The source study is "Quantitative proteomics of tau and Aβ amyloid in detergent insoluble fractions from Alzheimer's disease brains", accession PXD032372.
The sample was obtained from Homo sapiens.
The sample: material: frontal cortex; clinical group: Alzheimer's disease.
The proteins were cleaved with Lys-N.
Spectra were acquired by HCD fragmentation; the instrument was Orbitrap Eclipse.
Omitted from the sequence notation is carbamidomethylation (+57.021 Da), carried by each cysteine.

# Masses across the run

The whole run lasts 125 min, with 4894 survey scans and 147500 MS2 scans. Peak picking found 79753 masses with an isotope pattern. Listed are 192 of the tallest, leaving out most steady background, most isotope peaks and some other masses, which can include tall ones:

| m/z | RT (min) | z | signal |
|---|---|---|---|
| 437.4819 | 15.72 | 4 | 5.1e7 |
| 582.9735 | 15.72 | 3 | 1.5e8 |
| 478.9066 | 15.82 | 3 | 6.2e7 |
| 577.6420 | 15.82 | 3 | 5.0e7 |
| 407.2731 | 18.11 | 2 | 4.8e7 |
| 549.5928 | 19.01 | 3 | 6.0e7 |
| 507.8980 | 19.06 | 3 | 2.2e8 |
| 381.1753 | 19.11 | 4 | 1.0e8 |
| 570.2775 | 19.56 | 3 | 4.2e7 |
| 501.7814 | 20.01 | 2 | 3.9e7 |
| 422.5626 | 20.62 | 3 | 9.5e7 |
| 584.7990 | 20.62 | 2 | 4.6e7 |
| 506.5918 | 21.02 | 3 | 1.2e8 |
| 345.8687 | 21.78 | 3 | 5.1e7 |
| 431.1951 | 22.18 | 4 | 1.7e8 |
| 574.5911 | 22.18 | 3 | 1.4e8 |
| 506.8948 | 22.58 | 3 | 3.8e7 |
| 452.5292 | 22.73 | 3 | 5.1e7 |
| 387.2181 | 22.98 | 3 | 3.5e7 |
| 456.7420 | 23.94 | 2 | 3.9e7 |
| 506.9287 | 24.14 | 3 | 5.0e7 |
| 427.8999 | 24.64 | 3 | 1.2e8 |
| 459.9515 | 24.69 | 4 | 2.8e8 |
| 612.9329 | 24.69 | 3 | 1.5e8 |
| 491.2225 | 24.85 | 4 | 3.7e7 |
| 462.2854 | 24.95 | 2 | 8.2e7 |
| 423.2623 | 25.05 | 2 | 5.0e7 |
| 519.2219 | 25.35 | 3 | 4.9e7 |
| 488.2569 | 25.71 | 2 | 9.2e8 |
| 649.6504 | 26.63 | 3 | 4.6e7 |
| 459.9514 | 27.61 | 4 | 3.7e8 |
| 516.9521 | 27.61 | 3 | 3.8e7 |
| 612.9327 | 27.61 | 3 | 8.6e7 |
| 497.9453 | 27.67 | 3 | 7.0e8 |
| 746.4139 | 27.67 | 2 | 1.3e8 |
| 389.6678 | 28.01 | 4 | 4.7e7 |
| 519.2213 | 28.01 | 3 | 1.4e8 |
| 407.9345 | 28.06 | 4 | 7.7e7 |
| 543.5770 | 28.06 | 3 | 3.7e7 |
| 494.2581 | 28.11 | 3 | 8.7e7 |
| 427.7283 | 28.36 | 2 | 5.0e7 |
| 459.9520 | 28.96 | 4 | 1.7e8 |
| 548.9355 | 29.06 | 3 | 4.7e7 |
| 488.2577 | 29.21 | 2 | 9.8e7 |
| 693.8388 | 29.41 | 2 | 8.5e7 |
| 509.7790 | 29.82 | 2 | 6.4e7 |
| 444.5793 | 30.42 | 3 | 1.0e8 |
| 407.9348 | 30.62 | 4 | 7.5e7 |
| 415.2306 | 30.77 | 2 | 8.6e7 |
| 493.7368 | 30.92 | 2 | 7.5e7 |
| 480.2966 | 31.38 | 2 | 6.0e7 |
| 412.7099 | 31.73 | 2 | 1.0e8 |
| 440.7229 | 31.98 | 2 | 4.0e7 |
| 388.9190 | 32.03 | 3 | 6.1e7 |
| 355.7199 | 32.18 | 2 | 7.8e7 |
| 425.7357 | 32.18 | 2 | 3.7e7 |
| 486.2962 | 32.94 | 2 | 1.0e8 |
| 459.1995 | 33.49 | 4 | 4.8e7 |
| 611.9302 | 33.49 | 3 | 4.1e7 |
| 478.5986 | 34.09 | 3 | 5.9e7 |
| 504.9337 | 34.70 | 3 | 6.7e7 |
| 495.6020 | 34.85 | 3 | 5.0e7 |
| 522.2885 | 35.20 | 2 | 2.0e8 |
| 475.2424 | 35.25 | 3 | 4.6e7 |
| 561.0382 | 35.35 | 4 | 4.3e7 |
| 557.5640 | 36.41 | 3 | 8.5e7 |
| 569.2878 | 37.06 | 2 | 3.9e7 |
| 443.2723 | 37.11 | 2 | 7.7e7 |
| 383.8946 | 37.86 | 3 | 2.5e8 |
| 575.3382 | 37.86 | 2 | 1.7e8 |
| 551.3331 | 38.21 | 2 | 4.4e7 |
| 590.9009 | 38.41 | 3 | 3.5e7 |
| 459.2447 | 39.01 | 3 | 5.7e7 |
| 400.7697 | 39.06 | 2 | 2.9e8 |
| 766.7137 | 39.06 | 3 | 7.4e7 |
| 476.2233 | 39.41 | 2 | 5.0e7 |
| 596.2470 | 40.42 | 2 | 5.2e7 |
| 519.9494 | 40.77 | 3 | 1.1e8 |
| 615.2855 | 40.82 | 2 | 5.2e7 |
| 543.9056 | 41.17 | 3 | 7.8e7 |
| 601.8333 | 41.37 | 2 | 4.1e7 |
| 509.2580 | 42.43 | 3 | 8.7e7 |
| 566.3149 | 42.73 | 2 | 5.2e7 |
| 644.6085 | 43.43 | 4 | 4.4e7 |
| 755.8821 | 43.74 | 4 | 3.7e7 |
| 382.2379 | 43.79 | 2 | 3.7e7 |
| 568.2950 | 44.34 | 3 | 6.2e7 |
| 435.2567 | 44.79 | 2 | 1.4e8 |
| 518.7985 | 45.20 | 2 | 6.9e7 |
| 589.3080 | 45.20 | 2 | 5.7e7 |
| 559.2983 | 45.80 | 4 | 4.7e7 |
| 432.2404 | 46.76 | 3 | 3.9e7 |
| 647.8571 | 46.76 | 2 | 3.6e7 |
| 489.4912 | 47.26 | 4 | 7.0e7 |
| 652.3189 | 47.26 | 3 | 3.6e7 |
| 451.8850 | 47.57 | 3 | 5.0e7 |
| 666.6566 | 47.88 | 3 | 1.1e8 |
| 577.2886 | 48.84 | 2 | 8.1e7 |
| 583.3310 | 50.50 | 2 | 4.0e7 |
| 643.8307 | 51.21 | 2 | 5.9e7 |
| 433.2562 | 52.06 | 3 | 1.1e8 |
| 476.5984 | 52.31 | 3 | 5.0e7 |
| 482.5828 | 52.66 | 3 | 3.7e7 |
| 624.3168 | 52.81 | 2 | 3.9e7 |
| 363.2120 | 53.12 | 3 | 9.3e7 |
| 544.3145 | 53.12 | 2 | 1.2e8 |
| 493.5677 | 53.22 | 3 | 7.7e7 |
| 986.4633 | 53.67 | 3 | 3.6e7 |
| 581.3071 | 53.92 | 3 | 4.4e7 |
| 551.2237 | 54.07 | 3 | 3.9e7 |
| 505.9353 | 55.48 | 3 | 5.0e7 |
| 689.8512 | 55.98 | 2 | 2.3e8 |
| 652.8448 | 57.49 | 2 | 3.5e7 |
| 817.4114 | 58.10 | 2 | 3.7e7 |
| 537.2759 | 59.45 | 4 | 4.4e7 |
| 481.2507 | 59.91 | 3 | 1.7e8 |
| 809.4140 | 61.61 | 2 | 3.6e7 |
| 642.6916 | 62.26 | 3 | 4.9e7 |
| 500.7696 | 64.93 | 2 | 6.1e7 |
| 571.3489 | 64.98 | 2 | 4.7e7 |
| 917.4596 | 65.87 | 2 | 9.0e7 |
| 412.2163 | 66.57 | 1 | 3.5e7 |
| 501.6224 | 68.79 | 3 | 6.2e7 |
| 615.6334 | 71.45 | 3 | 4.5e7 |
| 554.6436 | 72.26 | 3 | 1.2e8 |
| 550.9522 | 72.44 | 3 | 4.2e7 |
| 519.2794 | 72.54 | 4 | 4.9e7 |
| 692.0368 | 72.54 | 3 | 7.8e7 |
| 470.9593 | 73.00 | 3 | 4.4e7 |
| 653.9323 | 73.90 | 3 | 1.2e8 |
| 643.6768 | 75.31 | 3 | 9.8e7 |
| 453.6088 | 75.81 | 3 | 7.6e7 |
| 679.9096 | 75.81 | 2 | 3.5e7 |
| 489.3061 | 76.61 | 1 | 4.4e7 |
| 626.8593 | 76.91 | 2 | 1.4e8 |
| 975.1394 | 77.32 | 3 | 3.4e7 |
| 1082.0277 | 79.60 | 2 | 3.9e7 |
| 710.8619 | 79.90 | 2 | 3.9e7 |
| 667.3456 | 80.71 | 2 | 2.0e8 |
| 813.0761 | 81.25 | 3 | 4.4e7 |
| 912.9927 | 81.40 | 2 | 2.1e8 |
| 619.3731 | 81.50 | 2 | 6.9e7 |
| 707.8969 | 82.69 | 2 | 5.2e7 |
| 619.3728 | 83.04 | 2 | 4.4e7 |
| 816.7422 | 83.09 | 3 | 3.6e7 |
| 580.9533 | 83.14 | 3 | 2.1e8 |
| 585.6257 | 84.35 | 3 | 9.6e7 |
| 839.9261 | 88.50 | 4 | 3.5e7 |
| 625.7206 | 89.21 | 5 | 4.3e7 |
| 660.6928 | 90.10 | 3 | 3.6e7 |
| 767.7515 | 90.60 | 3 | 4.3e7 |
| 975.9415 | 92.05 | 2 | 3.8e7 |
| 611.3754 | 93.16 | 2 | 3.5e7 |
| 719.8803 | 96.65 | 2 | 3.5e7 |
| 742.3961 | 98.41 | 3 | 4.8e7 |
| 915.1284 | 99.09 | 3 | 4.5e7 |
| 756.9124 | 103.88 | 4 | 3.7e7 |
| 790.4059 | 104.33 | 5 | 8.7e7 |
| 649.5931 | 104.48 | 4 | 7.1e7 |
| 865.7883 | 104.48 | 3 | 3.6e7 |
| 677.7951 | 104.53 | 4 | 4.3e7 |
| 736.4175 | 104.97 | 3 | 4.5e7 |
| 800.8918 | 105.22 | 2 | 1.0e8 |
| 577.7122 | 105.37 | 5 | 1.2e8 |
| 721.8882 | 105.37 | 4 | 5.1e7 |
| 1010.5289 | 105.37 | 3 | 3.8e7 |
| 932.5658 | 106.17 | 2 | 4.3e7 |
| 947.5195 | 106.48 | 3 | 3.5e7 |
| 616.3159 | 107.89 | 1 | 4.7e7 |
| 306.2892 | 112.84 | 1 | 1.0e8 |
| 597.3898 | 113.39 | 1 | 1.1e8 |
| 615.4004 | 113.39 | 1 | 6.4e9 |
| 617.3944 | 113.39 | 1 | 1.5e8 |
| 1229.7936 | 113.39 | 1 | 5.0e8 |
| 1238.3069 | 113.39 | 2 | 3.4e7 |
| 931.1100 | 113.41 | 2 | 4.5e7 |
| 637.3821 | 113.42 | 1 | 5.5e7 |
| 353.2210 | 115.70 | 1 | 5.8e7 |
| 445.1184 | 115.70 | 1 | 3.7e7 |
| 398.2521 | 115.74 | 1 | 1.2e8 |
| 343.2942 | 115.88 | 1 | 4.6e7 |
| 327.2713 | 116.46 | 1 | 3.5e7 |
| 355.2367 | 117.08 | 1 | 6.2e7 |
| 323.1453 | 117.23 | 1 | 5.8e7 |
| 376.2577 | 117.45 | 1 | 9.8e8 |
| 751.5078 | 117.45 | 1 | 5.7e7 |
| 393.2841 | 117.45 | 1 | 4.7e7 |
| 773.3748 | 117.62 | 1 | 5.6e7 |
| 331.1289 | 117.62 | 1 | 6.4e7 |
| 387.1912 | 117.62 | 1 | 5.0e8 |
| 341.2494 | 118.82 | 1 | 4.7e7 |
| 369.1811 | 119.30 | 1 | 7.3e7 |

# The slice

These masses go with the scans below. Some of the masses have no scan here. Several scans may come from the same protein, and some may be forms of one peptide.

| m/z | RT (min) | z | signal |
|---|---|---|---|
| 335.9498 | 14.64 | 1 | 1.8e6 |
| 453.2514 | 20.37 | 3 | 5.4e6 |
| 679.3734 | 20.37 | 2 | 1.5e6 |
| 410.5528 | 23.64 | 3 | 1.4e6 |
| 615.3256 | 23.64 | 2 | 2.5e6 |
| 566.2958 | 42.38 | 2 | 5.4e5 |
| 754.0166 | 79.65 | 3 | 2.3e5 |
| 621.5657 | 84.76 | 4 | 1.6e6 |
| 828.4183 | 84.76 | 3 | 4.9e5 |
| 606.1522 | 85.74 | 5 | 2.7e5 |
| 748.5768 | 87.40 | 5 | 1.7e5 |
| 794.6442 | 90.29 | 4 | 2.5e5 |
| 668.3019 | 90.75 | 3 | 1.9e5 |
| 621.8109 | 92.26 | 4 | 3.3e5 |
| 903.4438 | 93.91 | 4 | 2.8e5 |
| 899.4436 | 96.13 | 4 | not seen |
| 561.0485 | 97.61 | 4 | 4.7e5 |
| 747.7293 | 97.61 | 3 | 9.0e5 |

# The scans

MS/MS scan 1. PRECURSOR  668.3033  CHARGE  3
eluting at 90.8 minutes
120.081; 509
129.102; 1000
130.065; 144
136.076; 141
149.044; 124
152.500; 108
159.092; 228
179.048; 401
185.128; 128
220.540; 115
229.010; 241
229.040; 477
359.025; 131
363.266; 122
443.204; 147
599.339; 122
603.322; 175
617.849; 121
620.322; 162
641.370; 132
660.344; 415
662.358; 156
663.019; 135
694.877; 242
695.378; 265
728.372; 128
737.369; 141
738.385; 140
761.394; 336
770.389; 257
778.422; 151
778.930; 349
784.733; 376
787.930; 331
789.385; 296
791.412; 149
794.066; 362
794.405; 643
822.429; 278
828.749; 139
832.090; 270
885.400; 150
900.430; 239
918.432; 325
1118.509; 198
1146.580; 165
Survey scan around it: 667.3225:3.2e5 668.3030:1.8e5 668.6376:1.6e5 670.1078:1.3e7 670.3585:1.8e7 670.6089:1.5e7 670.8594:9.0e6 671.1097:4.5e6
Peak assignments: y4 at 603.322 | y5 +G at 660.344 | y6 +E at 789.385 | y7 +E at 918.432 | y9 +AE at 1118.509 | b6 at 885.400 | b6++ at 443.204 | y7-H2O at 900.430 | Imm-F at 120.081 | Imm-W at 159.092
Leading candidate: KFFWEM(+15.99)AEEEGWIRE (highly likely, 90%)

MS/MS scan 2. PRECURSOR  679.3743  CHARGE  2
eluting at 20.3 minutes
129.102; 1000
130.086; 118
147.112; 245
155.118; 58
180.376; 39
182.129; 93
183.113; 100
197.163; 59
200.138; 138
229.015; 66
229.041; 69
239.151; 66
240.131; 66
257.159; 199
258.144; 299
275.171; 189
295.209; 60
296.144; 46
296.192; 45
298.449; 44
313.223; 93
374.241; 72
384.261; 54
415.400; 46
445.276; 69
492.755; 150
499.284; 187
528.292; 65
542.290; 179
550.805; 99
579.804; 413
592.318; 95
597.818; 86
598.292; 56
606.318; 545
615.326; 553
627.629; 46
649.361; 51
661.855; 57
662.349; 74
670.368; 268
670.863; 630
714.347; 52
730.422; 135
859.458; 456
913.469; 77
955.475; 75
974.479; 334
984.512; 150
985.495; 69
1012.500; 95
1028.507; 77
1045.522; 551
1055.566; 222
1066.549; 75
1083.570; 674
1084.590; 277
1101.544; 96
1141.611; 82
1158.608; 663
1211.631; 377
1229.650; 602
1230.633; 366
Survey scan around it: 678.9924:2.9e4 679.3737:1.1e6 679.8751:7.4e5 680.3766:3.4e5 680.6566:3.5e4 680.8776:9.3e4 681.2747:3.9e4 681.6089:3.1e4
Peak assignments: y1 +K at 147.112 | y2 +Q at 275.171 | y3 +V at 374.241 | y4 +A at 445.276 | y6 +RE at 730.422 | y7 +E at 859.458 | y8 +D at 974.479 | y9 +A at 1045.522 | y10 +L at 1158.608 | y10++ at 579.804 | y11 +A at 1229.650 | y11++ at 615.326 | b2 +KA at 200.138 | b3 +L at 313.223 | b4 +A at 384.261 | b5 +D at 499.284 | b8 +ERE at 913.469 | b9 +A at 984.512 | b9++ at 492.755 | b10 +V at 1083.570 | b10++ at 542.290 | b11 +Q at 1211.631 | b11++ at 606.318 | y1-H2O at 129.102 | y1-NH3 at 130.086 | y2-H2O at 257.159 | y2-NH3 at 258.144 | y9-NH3 at 1028.507 | b2-H2O at 182.129 | b2-NH3 at 183.113 | b3-H2O at 295.209 | b3-NH3 at 296.192 | b10-NH3 at 1066.549 | parent-H2O++ at 670.368 | parent-NH3++ at 670.863
Leading candidate: KALADEREAVQK (almost certain, 99%)

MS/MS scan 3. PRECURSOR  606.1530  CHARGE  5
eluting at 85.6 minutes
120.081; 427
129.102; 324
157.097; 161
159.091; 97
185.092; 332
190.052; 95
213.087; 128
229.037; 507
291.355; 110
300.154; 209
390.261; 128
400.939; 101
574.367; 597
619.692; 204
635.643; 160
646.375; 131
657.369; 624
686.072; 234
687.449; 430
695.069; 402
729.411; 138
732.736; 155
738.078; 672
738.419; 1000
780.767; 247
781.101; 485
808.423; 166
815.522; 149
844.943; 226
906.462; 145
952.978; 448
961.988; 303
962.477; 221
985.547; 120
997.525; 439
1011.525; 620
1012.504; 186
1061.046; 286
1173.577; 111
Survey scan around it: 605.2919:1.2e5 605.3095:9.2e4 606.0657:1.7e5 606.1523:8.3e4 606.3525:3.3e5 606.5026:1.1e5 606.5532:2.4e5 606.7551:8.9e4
Peak assignments: y5 at 574.367 | y6 +L at 687.449 | y7 +Q at 815.522 | b15++ at 985.547 | b15+++ at 657.369 | b16+++ +L at 695.069 | b17+++ +E at 738.078 | b18+++ +Q at 780.767 | y1-H2O at 129.102 | Imm-W at 159.091 | b17+++ iso1 at 738.419 | b18+++ iso1 at 781.101
Leading candidate: KIRERIIYIREQWANLEQLSAIRK (about even, 60%)

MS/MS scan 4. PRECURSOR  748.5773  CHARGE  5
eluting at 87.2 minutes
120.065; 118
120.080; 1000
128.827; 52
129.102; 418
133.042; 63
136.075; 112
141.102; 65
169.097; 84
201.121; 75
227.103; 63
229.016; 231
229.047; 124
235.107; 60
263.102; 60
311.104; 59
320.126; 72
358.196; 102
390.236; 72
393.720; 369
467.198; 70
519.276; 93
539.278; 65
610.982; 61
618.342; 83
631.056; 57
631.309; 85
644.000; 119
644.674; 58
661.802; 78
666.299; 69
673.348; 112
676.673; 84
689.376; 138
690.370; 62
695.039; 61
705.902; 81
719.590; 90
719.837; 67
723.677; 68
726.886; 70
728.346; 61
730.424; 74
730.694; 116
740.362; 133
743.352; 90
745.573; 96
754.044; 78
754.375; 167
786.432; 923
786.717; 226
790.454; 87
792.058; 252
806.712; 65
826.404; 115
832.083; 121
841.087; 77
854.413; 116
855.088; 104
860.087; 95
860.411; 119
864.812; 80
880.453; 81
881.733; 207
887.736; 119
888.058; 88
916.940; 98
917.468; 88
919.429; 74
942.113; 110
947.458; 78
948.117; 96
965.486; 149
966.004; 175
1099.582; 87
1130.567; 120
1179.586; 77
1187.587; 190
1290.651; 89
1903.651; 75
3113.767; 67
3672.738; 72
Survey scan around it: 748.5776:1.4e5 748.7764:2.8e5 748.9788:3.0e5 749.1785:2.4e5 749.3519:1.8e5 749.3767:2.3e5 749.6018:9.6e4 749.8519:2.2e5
Peak assignments: y4 at 390.236 | y5 +E at 519.276 | y6 +V at 618.342 | y7 +A at 689.376 | y8 +P at 786.432 | y8++ at 393.720 | b15+++ at 610.982 | b16++ +V at 965.486 | b16+++ at 644.000 | b19++ +SQD at 1130.567 | b19+++ at 754.044 | b20++ +N at 1187.587 | b20+++ at 792.058 | b21+++ +F at 841.087 | b22+++ +G at 860.087 | b24+++ +FD at 947.458 | y1-H2O at 129.102 | int(GFD) at 320.126 | Imm-F at 120.080 | b19+++ iso1 at 754.375
Leading candidate: KAAM(+15.99)RETWLSENQRLVSQDNFGFDLPAVEAATK (highly likely, 90%)

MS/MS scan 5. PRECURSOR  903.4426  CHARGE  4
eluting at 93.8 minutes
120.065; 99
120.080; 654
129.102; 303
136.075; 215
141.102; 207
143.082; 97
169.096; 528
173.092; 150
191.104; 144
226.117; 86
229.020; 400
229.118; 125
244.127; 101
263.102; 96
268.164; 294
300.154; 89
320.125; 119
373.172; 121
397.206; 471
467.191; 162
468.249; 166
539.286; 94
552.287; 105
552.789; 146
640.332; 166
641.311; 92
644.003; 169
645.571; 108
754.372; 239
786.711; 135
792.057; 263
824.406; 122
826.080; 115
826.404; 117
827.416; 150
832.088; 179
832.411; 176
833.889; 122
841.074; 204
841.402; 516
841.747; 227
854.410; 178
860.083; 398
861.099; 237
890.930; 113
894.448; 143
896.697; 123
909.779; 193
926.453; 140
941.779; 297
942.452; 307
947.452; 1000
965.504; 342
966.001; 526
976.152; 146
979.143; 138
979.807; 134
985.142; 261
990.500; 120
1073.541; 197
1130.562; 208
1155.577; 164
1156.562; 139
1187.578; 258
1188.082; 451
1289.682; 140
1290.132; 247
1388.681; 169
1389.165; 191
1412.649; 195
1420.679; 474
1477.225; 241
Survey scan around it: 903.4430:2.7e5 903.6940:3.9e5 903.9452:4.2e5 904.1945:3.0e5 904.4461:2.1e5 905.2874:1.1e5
Relative to scan 4, this peptide measures about 128.11 Da lighter. Recurring here: scan 4's b16++, b16+++, b19++, b20++, b20+++, b21+++, b22+++ and b24+++.
Peak assignments: y1 +T at 120.065 | y2 +A at 191.104 | b8 at 990.500 | b9++ +L at 552.287 | b16++ at 965.504 | b16+++ at 644.003 | b19++ +SQD at 1130.562 | b20++ +N at 1187.578 | b20+++ at 792.057 | b21+++ +F at 841.074 | b22+++ +G at 860.083 | b24++ +FD at 1420.679 | b24+++ at 947.452 | b25++ +L at 1477.225 | b25+++ at 985.142 | y2-H2O at 173.092 | y3-H2O at 244.127 | y4-H2O at 373.172 | y7-H2O at 640.332 | int(PAV) at 268.164 | int(AVE) at 300.154 | int(GFD) at 320.125 | int(DLPA) at 397.206 | int(FGFD) at 467.191 | int(PAVEAA) at 539.286 | Imm-F at 120.080 | b21+++ iso1 at 841.402 | b16++ iso1 at 966.001 | b20++ iso1 at 1188.082
Leading candidate: KAAM(+15.99)RETWLSENQRLVSQDNFGFDLPAVEAAT (highly likely, 90%)

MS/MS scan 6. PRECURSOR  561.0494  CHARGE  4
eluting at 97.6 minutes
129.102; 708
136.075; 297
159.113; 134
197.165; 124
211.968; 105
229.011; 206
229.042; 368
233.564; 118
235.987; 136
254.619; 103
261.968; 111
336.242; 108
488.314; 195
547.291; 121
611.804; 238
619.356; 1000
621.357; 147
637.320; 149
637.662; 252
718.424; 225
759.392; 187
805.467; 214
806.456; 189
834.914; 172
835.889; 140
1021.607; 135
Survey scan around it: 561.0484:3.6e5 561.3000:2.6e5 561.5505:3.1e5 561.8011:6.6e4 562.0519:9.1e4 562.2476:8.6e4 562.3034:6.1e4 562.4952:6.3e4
Peak assignments: y4 at 488.314 | y5 +M at 619.356 | y6 +V at 718.424 | y7 +S at 805.467 | b7 at 759.392 | b11++ at 611.804 | b17+++ at 637.320 | Imm-Y at 136.075
Leading candidate: KILSSDDYGKDLTSVMRLLS (highly likely, 90%)

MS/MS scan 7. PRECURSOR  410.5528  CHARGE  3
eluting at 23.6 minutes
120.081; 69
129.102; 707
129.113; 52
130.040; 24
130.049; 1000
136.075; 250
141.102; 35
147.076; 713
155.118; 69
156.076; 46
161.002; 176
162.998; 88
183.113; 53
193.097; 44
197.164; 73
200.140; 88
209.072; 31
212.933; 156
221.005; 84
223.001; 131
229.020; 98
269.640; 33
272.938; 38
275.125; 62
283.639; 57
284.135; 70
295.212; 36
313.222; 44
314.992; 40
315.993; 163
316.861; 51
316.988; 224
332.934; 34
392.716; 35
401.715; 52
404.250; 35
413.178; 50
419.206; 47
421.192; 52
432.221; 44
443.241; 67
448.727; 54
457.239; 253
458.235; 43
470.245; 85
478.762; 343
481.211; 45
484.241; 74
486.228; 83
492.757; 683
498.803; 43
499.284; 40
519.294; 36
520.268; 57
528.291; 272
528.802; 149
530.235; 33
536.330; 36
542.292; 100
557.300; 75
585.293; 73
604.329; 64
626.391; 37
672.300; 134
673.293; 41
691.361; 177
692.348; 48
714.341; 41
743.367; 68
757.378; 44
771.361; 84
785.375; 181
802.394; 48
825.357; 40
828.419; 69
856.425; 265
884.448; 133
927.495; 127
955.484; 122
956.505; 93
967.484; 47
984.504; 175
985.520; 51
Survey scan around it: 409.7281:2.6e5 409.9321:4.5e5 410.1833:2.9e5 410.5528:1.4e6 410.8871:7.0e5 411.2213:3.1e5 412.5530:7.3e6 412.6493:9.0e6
Relative to scan 2, the neutral mass is about 128.10 Da lighter. The peaks in common include that scan's b2, b3, b5, b9, b9++ and b10++. Moved by the same mass: that scan's y2 to 147.076 (y1 here).
Peak assignments: y1 +Q at 147.076 | b2 +KA at 200.140 | b3 +L at 313.222 | b5 +AD at 499.284 | b7++ +ER at 392.716 | b8++ +E at 457.239 | b9 +A at 984.504 | b9++ at 492.757 | b10++ +V at 542.292 | y1-NH3 at 130.049 | y5-NH3 at 585.293 | y6-NH3 at 714.341 | b2-NH3 at 183.113 | b3-H2O at 295.212 | b8-NH3++ at 448.727 | b9-NH3 at 967.484 | b9-NH3++ at 484.241 | int(EREA) at 486.228 | Imm-R at 129.113
Leading candidate: KALADEREAVQ (almost certain, 99%)

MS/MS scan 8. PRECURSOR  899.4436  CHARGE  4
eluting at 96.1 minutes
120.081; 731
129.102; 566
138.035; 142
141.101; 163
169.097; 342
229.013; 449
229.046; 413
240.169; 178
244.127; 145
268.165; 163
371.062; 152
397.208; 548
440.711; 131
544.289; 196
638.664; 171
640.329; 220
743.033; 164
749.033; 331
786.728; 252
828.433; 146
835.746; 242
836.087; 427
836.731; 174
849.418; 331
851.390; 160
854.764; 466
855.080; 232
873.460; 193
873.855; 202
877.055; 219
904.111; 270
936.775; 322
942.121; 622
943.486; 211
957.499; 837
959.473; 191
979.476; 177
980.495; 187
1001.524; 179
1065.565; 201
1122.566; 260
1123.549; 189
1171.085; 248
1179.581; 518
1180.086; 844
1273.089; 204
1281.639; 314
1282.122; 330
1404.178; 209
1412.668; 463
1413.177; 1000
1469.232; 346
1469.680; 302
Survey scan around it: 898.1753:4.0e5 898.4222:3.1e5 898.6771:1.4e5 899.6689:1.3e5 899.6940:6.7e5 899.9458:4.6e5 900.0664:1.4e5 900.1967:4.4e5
Compared with scan 5, this peptide measures about 16.00 Da lighter. Shifted by that mass, divided by the ion's charge: that scan's b9++ to 544.289, b16++ to 957.499, b16+++ to 638.664, b19++ to 1122.566, b20++ to 1179.581.
Peak assignments: y25++ at 1404.178 | b9++ at 544.289 | b16++ at 957.499 | b16+++ at 638.664 | b19++ +SQD at 1122.566 | b20++ +N at 1179.581 | b20+++ at 786.728 | b21+++ +F at 835.746 | b22++ +G at 1281.639 | b22+++ at 854.764 | b24++ +FD at 1412.668 | b24+++ at 942.121 | b25++ +L at 1469.232 | y3-H2O at 244.127 | y7-H2O at 640.329 | b20-NH3++ at 1171.085 | int(PAV) at 268.165 | int(DLPA) at 397.208 | Imm-F at 120.081 | b21+++ iso1 at 836.087 | b20++ iso1 at 1180.086 | b24++ iso1 at 1413.177
Leading candidate: KAAMRETWLSENQRLVSQDNFGFDLPAVEAAT (highly likely, 90%)

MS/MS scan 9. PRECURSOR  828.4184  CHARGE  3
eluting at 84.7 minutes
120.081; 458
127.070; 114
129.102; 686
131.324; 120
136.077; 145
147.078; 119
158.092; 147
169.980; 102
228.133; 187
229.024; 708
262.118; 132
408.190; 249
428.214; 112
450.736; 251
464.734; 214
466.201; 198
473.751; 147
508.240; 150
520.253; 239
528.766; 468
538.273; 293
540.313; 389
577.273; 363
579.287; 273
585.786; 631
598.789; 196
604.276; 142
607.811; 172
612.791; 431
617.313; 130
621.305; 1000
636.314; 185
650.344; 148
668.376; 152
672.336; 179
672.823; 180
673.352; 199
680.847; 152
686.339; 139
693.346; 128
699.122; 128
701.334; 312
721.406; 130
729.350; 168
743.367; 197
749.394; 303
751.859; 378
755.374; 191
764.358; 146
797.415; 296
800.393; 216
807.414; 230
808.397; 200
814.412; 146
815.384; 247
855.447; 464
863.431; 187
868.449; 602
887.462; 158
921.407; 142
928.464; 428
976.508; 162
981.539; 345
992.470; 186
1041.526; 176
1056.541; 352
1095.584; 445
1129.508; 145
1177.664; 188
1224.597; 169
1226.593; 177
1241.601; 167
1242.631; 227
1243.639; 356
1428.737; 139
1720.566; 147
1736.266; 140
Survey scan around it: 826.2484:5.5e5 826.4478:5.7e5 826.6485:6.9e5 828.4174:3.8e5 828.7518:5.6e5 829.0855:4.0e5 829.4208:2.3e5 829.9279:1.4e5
Peak assignments: y5 at 540.313 | y6 +Q at 668.376 | y7 +E at 797.415 | y8 +A at 868.449 | y9 +L at 981.539 | y10 +N at 1095.584 | y11 +F at 1242.631 | b5 at 538.273 | b6 +Y at 701.334 | b7 +N at 815.384 | b7++ at 408.190 | b8 +L at 928.464 | b8++ at 464.734 | b9 +Q at 1056.541 | b9++ at 528.766 | b10++ +N at 585.786 | b11 +A at 1241.601 | b11++ at 621.305 | b13++ +FN at 751.859 | b14++ +L at 808.397 | b5-H2O at 520.253 | b10-NH3++ at 577.273 | b11-NH3 at 1224.597 | b11-NH3++ at 612.791 | int(NL) at 228.133 | int(FN) at 262.118 | int(NLAE) at 428.214 | int(AEQH) at 466.201 | Imm-F at 120.081 | Imm-Y at 136.077
Leading candidate: KSNAHYNLQNAFNLAEQHLGLT (almost certain, 99%)

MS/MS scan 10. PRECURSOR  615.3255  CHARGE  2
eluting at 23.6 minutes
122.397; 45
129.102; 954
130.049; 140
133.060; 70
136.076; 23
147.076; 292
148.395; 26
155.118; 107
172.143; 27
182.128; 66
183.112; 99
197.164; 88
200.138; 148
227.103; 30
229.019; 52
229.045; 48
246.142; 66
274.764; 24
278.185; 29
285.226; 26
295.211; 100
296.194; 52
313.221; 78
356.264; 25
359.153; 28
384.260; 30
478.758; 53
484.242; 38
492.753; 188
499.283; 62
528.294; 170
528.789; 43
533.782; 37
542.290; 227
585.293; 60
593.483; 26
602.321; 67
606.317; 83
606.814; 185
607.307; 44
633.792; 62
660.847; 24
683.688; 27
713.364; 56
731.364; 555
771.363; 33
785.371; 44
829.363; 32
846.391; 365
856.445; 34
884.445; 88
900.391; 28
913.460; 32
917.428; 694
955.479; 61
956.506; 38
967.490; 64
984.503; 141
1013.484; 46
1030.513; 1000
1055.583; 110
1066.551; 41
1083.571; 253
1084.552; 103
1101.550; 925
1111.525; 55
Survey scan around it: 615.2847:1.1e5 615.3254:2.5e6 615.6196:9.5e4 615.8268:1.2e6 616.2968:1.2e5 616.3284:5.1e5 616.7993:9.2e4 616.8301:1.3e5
Same neutral mass as scan 7, at another charge and at about the same time. The peaks in common include scan 7's b2, b3, b5, b9, b9++, b10++ and y1.
Peak assignments: y1 +Q at 147.076 | y2 +V at 246.142 | y5 +REA at 602.321 | y6 +E at 731.364 | y7 +D at 846.391 | y8 +A at 917.428 | y9 +L at 1030.513 | y10 +A at 1101.550 | b2 +KA at 200.138 | b3 +L at 313.221 | b4 +A at 384.260 | b5 +D at 499.283 | b8 +ERE at 913.460 | b9 +A at 984.503 | b9++ at 492.753 | b10 +V at 1083.571 | b10++ at 542.290 | y1-NH3 at 130.049 | y5-NH3 at 585.293 | y6-H2O at 713.364 | y7-NH3 at 829.363 | y8-NH3 at 900.391 | y9-NH3 at 1013.484 | b2-H2O at 182.128 | b2-NH3 at 183.112 | b3-H2O at 295.211 | b3-NH3 at 296.194 | b9-NH3 at 967.490 | b9-NH3++ at 484.242 | b10-NH3 at 1066.551 | b10-NH3++ at 533.782 | a2 at 172.143 | a3 at 285.226 | a4 at 356.264 | a9 at 956.506 | a10 at 1055.583 | parent-H2O++ at 606.317 | parent-NH3++ at 606.814
Leading candidate: KALADEREAVQ (almost certain, 99%)

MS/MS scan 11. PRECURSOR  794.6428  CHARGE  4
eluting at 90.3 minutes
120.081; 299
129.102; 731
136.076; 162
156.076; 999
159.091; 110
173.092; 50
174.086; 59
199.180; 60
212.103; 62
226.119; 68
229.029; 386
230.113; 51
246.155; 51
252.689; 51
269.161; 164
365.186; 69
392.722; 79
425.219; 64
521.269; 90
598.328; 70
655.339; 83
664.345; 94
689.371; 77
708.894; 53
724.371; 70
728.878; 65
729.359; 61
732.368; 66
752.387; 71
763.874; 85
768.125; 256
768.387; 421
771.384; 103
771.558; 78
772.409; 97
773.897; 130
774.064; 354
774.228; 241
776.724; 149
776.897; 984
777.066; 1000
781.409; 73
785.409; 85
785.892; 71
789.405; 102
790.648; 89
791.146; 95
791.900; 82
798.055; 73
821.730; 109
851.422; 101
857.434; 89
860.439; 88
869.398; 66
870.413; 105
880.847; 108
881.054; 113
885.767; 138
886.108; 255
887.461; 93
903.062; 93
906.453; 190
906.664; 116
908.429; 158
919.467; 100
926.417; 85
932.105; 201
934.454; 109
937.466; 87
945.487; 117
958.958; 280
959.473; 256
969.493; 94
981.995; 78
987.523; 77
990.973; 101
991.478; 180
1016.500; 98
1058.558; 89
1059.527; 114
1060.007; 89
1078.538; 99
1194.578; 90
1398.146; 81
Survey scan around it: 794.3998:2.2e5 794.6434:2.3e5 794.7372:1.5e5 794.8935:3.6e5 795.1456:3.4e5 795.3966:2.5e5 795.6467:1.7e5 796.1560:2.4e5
Peak assignments: y1 +H at 156.076 | y2 +I at 269.161 | y17++ at 990.973 | y23+++ at 885.767 | y27+++ at 1016.500 | b5 at 521.269 | b7 +PN at 732.368 | b9 +VN at 945.487 | b10 +I at 1058.558 | b12++ +HN at 655.339 | b13++ +F at 728.878 | b23+++ at 870.413 | b24+++ +N at 908.429 | b25+++ +A at 932.105 | y15-H2O++ at 851.422 | int(TAG-H2O) at 212.103 | int(TAG) at 230.113 | Imm-F at 120.081 | Imm-Y at 136.076 | Imm-W at 159.091 | y23+++ iso1 at 886.108 | y17++ iso1 at 991.478
Leading candidate: KTAGYPNVNIHNFTTSWRDGMAFNALIH (highly likely, 90%)

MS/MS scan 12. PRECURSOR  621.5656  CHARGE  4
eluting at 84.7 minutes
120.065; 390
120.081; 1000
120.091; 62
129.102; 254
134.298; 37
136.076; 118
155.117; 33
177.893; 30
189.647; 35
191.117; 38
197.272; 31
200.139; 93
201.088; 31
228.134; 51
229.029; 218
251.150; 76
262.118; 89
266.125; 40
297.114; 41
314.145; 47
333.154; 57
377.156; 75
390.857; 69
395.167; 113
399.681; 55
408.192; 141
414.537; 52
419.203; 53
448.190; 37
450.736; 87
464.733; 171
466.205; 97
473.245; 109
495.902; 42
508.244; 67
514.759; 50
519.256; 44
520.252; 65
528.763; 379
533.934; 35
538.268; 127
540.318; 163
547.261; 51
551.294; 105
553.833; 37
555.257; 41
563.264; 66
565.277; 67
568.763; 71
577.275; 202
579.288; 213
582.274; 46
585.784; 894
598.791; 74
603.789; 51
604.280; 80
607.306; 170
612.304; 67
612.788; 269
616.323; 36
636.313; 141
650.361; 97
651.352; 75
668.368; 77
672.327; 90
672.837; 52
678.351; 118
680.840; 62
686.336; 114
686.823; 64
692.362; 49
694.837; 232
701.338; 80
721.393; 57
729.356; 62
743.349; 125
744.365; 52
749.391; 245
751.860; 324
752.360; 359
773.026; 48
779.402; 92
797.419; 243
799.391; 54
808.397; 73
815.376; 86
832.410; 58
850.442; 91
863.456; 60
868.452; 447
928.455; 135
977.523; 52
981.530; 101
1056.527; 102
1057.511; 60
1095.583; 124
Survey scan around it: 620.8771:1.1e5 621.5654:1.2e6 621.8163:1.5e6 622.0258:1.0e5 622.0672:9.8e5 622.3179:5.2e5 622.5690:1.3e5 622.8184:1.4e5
Same neutral mass as scan 9, at another charge and at about the same time. Shared peaks include that scan's b13++, b14++, y5, y6, y7, y8, y9 and y10.
Peak assignments: y1 +T at 120.065 | y5 at 540.318 | y6 +Q at 668.368 | y7 +E at 797.419 | y8 +A at 868.452 | y9 +L at 981.530 | y10 +N at 1095.583 | b5 at 538.268 | b6 +Y at 701.338 | b7 +N at 815.376 | b7++ at 408.192 | b8 +L at 928.455 | b8++ at 464.733 | b9 +Q at 1056.527 | b9++ at 528.763 | b10++ +N at 585.784 | b10+++ at 390.857 | b11+++ +A at 414.537 | b12++ +F at 694.837 | b13++ +N at 751.860 | b14++ +L at 808.397 | y6-H2O at 650.361 | y6-NH3 at 651.352 | y7-H2O at 779.402 | y8-H2O at 850.442 | b7-NH3++ at 399.681 | b9-NH3++ at 520.252 | b10-NH3++ at 577.275 | b11-H2O++ at 612.304 | b11-NH3++ at 612.788 | b12-NH3++ at 686.336 | b13-NH3++ at 743.349 | b14-H2O++ at 799.391 | int(NL-CO) at 200.139 | int(AE) at 201.088 | int(NL) at 228.134 | int(HL) at 251.150 | int(FN) at 262.118 | int(QH) at 266.125 | int(QNA) at 314.145 | int(NAF) at 333.154 | int(EQH-H2O) at 377.156 | int(EQH) at 395.167 | int(AEQH) at 466.205 | int(YNLQ) at 519.256 | Imm-F at 120.081 | Imm-Y at 136.076 | b13++ iso1 at 752.360
Leading candidate: KSNAHYNLQNAFNLAEQHLGLT (almost certain, 99%)

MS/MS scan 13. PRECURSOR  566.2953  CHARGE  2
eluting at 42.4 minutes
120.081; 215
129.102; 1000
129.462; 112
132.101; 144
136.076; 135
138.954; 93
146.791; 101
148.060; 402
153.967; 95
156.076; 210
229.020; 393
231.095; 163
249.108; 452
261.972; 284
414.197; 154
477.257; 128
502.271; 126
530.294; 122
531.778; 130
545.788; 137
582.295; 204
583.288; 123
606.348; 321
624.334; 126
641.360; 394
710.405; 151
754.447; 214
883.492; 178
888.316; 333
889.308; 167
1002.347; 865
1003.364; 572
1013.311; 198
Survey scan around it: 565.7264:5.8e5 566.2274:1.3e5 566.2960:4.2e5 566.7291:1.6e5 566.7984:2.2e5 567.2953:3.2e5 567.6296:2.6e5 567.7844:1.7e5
Peak assignments: y1 +E at 148.060 | y2 +T at 249.108 | b6 at 641.360 | b7 +I at 754.447 | b8 +E at 883.492 | y2-H2O at 231.095 | b6-NH3 at 624.334 | int(LDNA) at 414.197
Leading candidate: KVLDNAIETE (highly likely, 90%)

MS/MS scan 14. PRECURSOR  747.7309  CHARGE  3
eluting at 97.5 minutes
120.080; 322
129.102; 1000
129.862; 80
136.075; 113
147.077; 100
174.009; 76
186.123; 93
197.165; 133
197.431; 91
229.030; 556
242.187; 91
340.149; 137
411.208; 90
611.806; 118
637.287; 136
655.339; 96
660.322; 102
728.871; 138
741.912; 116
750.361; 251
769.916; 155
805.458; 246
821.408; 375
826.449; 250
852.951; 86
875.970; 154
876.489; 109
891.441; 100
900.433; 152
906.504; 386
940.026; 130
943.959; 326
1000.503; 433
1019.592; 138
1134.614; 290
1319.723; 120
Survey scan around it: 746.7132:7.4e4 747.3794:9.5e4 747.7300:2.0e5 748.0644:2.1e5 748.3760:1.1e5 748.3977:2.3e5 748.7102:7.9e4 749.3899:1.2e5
Peak assignments: y7 at 805.458 | y8 +T at 906.504 | y9 +L at 1019.592 | y10 +D at 1134.614 | y12 +GK at 1319.723 | y13++ +Y at 741.912 | y16++ +SDD at 900.433 | y17++ +S at 943.959 | y18++ +L at 1000.503 | b2 +KI at 242.187 | b11++ at 611.806 | y16-H2O++ at 891.441 | Imm-Y at 136.075
Leading candidate: KILSSDDYGKDLTSVMRLLS (highly likely, 90%)

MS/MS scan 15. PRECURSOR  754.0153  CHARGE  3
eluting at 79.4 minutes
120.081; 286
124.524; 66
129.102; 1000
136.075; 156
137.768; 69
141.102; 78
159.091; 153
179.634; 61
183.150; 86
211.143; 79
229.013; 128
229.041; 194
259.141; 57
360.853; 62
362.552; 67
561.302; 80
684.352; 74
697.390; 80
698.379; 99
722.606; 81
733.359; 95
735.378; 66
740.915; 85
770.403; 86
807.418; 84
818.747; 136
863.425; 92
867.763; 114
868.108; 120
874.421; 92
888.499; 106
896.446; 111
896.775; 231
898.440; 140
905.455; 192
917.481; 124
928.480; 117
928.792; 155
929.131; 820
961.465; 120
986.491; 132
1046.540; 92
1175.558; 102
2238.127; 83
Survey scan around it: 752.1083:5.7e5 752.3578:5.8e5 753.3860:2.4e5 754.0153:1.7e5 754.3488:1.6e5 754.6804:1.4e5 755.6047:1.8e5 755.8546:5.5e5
Compared with scan 1, this peptide measures about 257.14 Da heavier. Moved by the same mass: scan 1's y5 to 917.481 (y7 here), y6 to 1046.540 (y8 here), y7 to 1175.558 (y9 here).
Peak assignments: y4 at 561.302 | y7 +GWI at 917.481 | y8 +E at 1046.540 | y9 +E at 1175.558 | b2-NH3 at 259.141 | Imm-F at 120.081 | Imm-W at 159.091
Leading candidate: KFFWEM(+15.99)AEEEGWIREKE (highly likely, 90%)

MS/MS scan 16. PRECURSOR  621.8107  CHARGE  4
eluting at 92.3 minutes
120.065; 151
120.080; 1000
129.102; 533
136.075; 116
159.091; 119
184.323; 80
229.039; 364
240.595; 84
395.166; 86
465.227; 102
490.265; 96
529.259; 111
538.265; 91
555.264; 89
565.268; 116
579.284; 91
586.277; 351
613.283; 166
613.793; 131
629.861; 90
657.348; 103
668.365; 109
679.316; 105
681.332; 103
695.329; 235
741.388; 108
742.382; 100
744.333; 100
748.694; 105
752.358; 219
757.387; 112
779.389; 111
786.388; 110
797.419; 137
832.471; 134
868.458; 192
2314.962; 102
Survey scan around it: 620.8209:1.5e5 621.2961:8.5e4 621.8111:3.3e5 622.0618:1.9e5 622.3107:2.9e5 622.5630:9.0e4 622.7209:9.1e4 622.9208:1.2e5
Against scan 9, the neutral mass is about 0.98 Da heavier. Recurring here: scan 9's b5, y6, y7 and y8. Shifted by that mass, divided by the ion's charge: that scan's b8++ to 465.227, b9++ to 529.259, b10++ to 586.277, b13++ to 752.358.
Peak assignments: y1 +T at 120.065 | y6 at 668.365 | y7 +E at 797.419 | y8 +A at 868.458 | y12++ at 657.348 | b5 at 538.265 | b8++ +YN(+0.98)L at 465.227 | b9++ +Q at 529.259 | b10++ +N at 586.277 | b12++ +AF at 695.329 | b13++ +N at 752.358 | b11-NH3++ at 613.283 | int(EQH) at 395.166 | Imm-F at 120.080 | Imm-Y at 136.075
Leading candidate: KSNAHYN(+0.98)LQNAFNLAEQHLGLT (about even, 50%); or KSN(+0.98)AHYNLQNAFNLAEQHLGLT (less likely, 25%)
The doubt is over which residue is modified.

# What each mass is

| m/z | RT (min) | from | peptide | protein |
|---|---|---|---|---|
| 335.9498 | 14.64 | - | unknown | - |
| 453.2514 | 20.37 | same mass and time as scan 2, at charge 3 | KALADEREAVQK | SPTBN1 (or a close relative) |
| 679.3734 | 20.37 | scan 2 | KALADEREAVQK | SPTBN1 (or a close relative) |
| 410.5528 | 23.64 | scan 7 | KALADEREAVQ | SPTBN1 (or a close relative) |
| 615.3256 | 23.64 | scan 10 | KALADEREAVQ | SPTBN1 (or a close relative) |
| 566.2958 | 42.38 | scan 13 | KVLDNAIETE | SPTBN1 |
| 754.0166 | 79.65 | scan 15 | KFFWEM(+15.99)AEEEGWIREKE | SPTBN1 |
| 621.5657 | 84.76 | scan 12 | KSNAHYNLQNAFNLAEQHLGLT | SPTBN1 |
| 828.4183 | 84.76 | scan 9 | KSNAHYNLQNAFNLAEQHLGLT | SPTBN1 |
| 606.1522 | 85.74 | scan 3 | KIRERIIYIREQWANLEQLSAIRK (uncertain) | SPTBN1, if the peptide is right |
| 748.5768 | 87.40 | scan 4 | KAAM(+15.99)RETWLSENQRLVSQDNFGFDLPAVEAATK | SPTBN1 |
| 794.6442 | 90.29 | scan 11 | KTAGYPNVNIHNFTTSWRDGMAFNALIH | SPTBN1 |
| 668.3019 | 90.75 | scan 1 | KFFWEM(+15.99)AEEEGWIRE | SPTBN1 |
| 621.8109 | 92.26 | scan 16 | KSNAHYN(+0.98)LQNAFNLAEQHLGLT (uncertain) | SPTBN1, if the peptide is right |
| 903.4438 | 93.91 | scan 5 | KAAM(+15.99)RETWLSENQRLVSQDNFGFDLPAVEAAT | SPTBN1 |
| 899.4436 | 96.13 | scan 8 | KAAMRETWLSENQRLVSQDNFGFDLPAVEAAT | SPTBN1 |
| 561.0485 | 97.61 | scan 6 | KILSSDDYGKDLTSVMRLLS | SPTBN1 |
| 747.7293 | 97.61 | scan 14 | KILSSDDYGKDLTSVMRLLS | SPTBN1 |

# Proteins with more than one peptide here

- Scans 1, 2, 4, 5, 6, 7, 8, 9, 10, 11, 12, 13, 14 and 15: 10 peptides of Spectrin beta chain, non-erythrocytic 1 (SPTBN1, Q01082). These scans cover residues 46-57, 186-213, 227-248, 292-301, 430-462 and 642-678 of its 2364 residues. 2 of the peptides could also come from a close relative. Scans 3 and 16 may belong here too.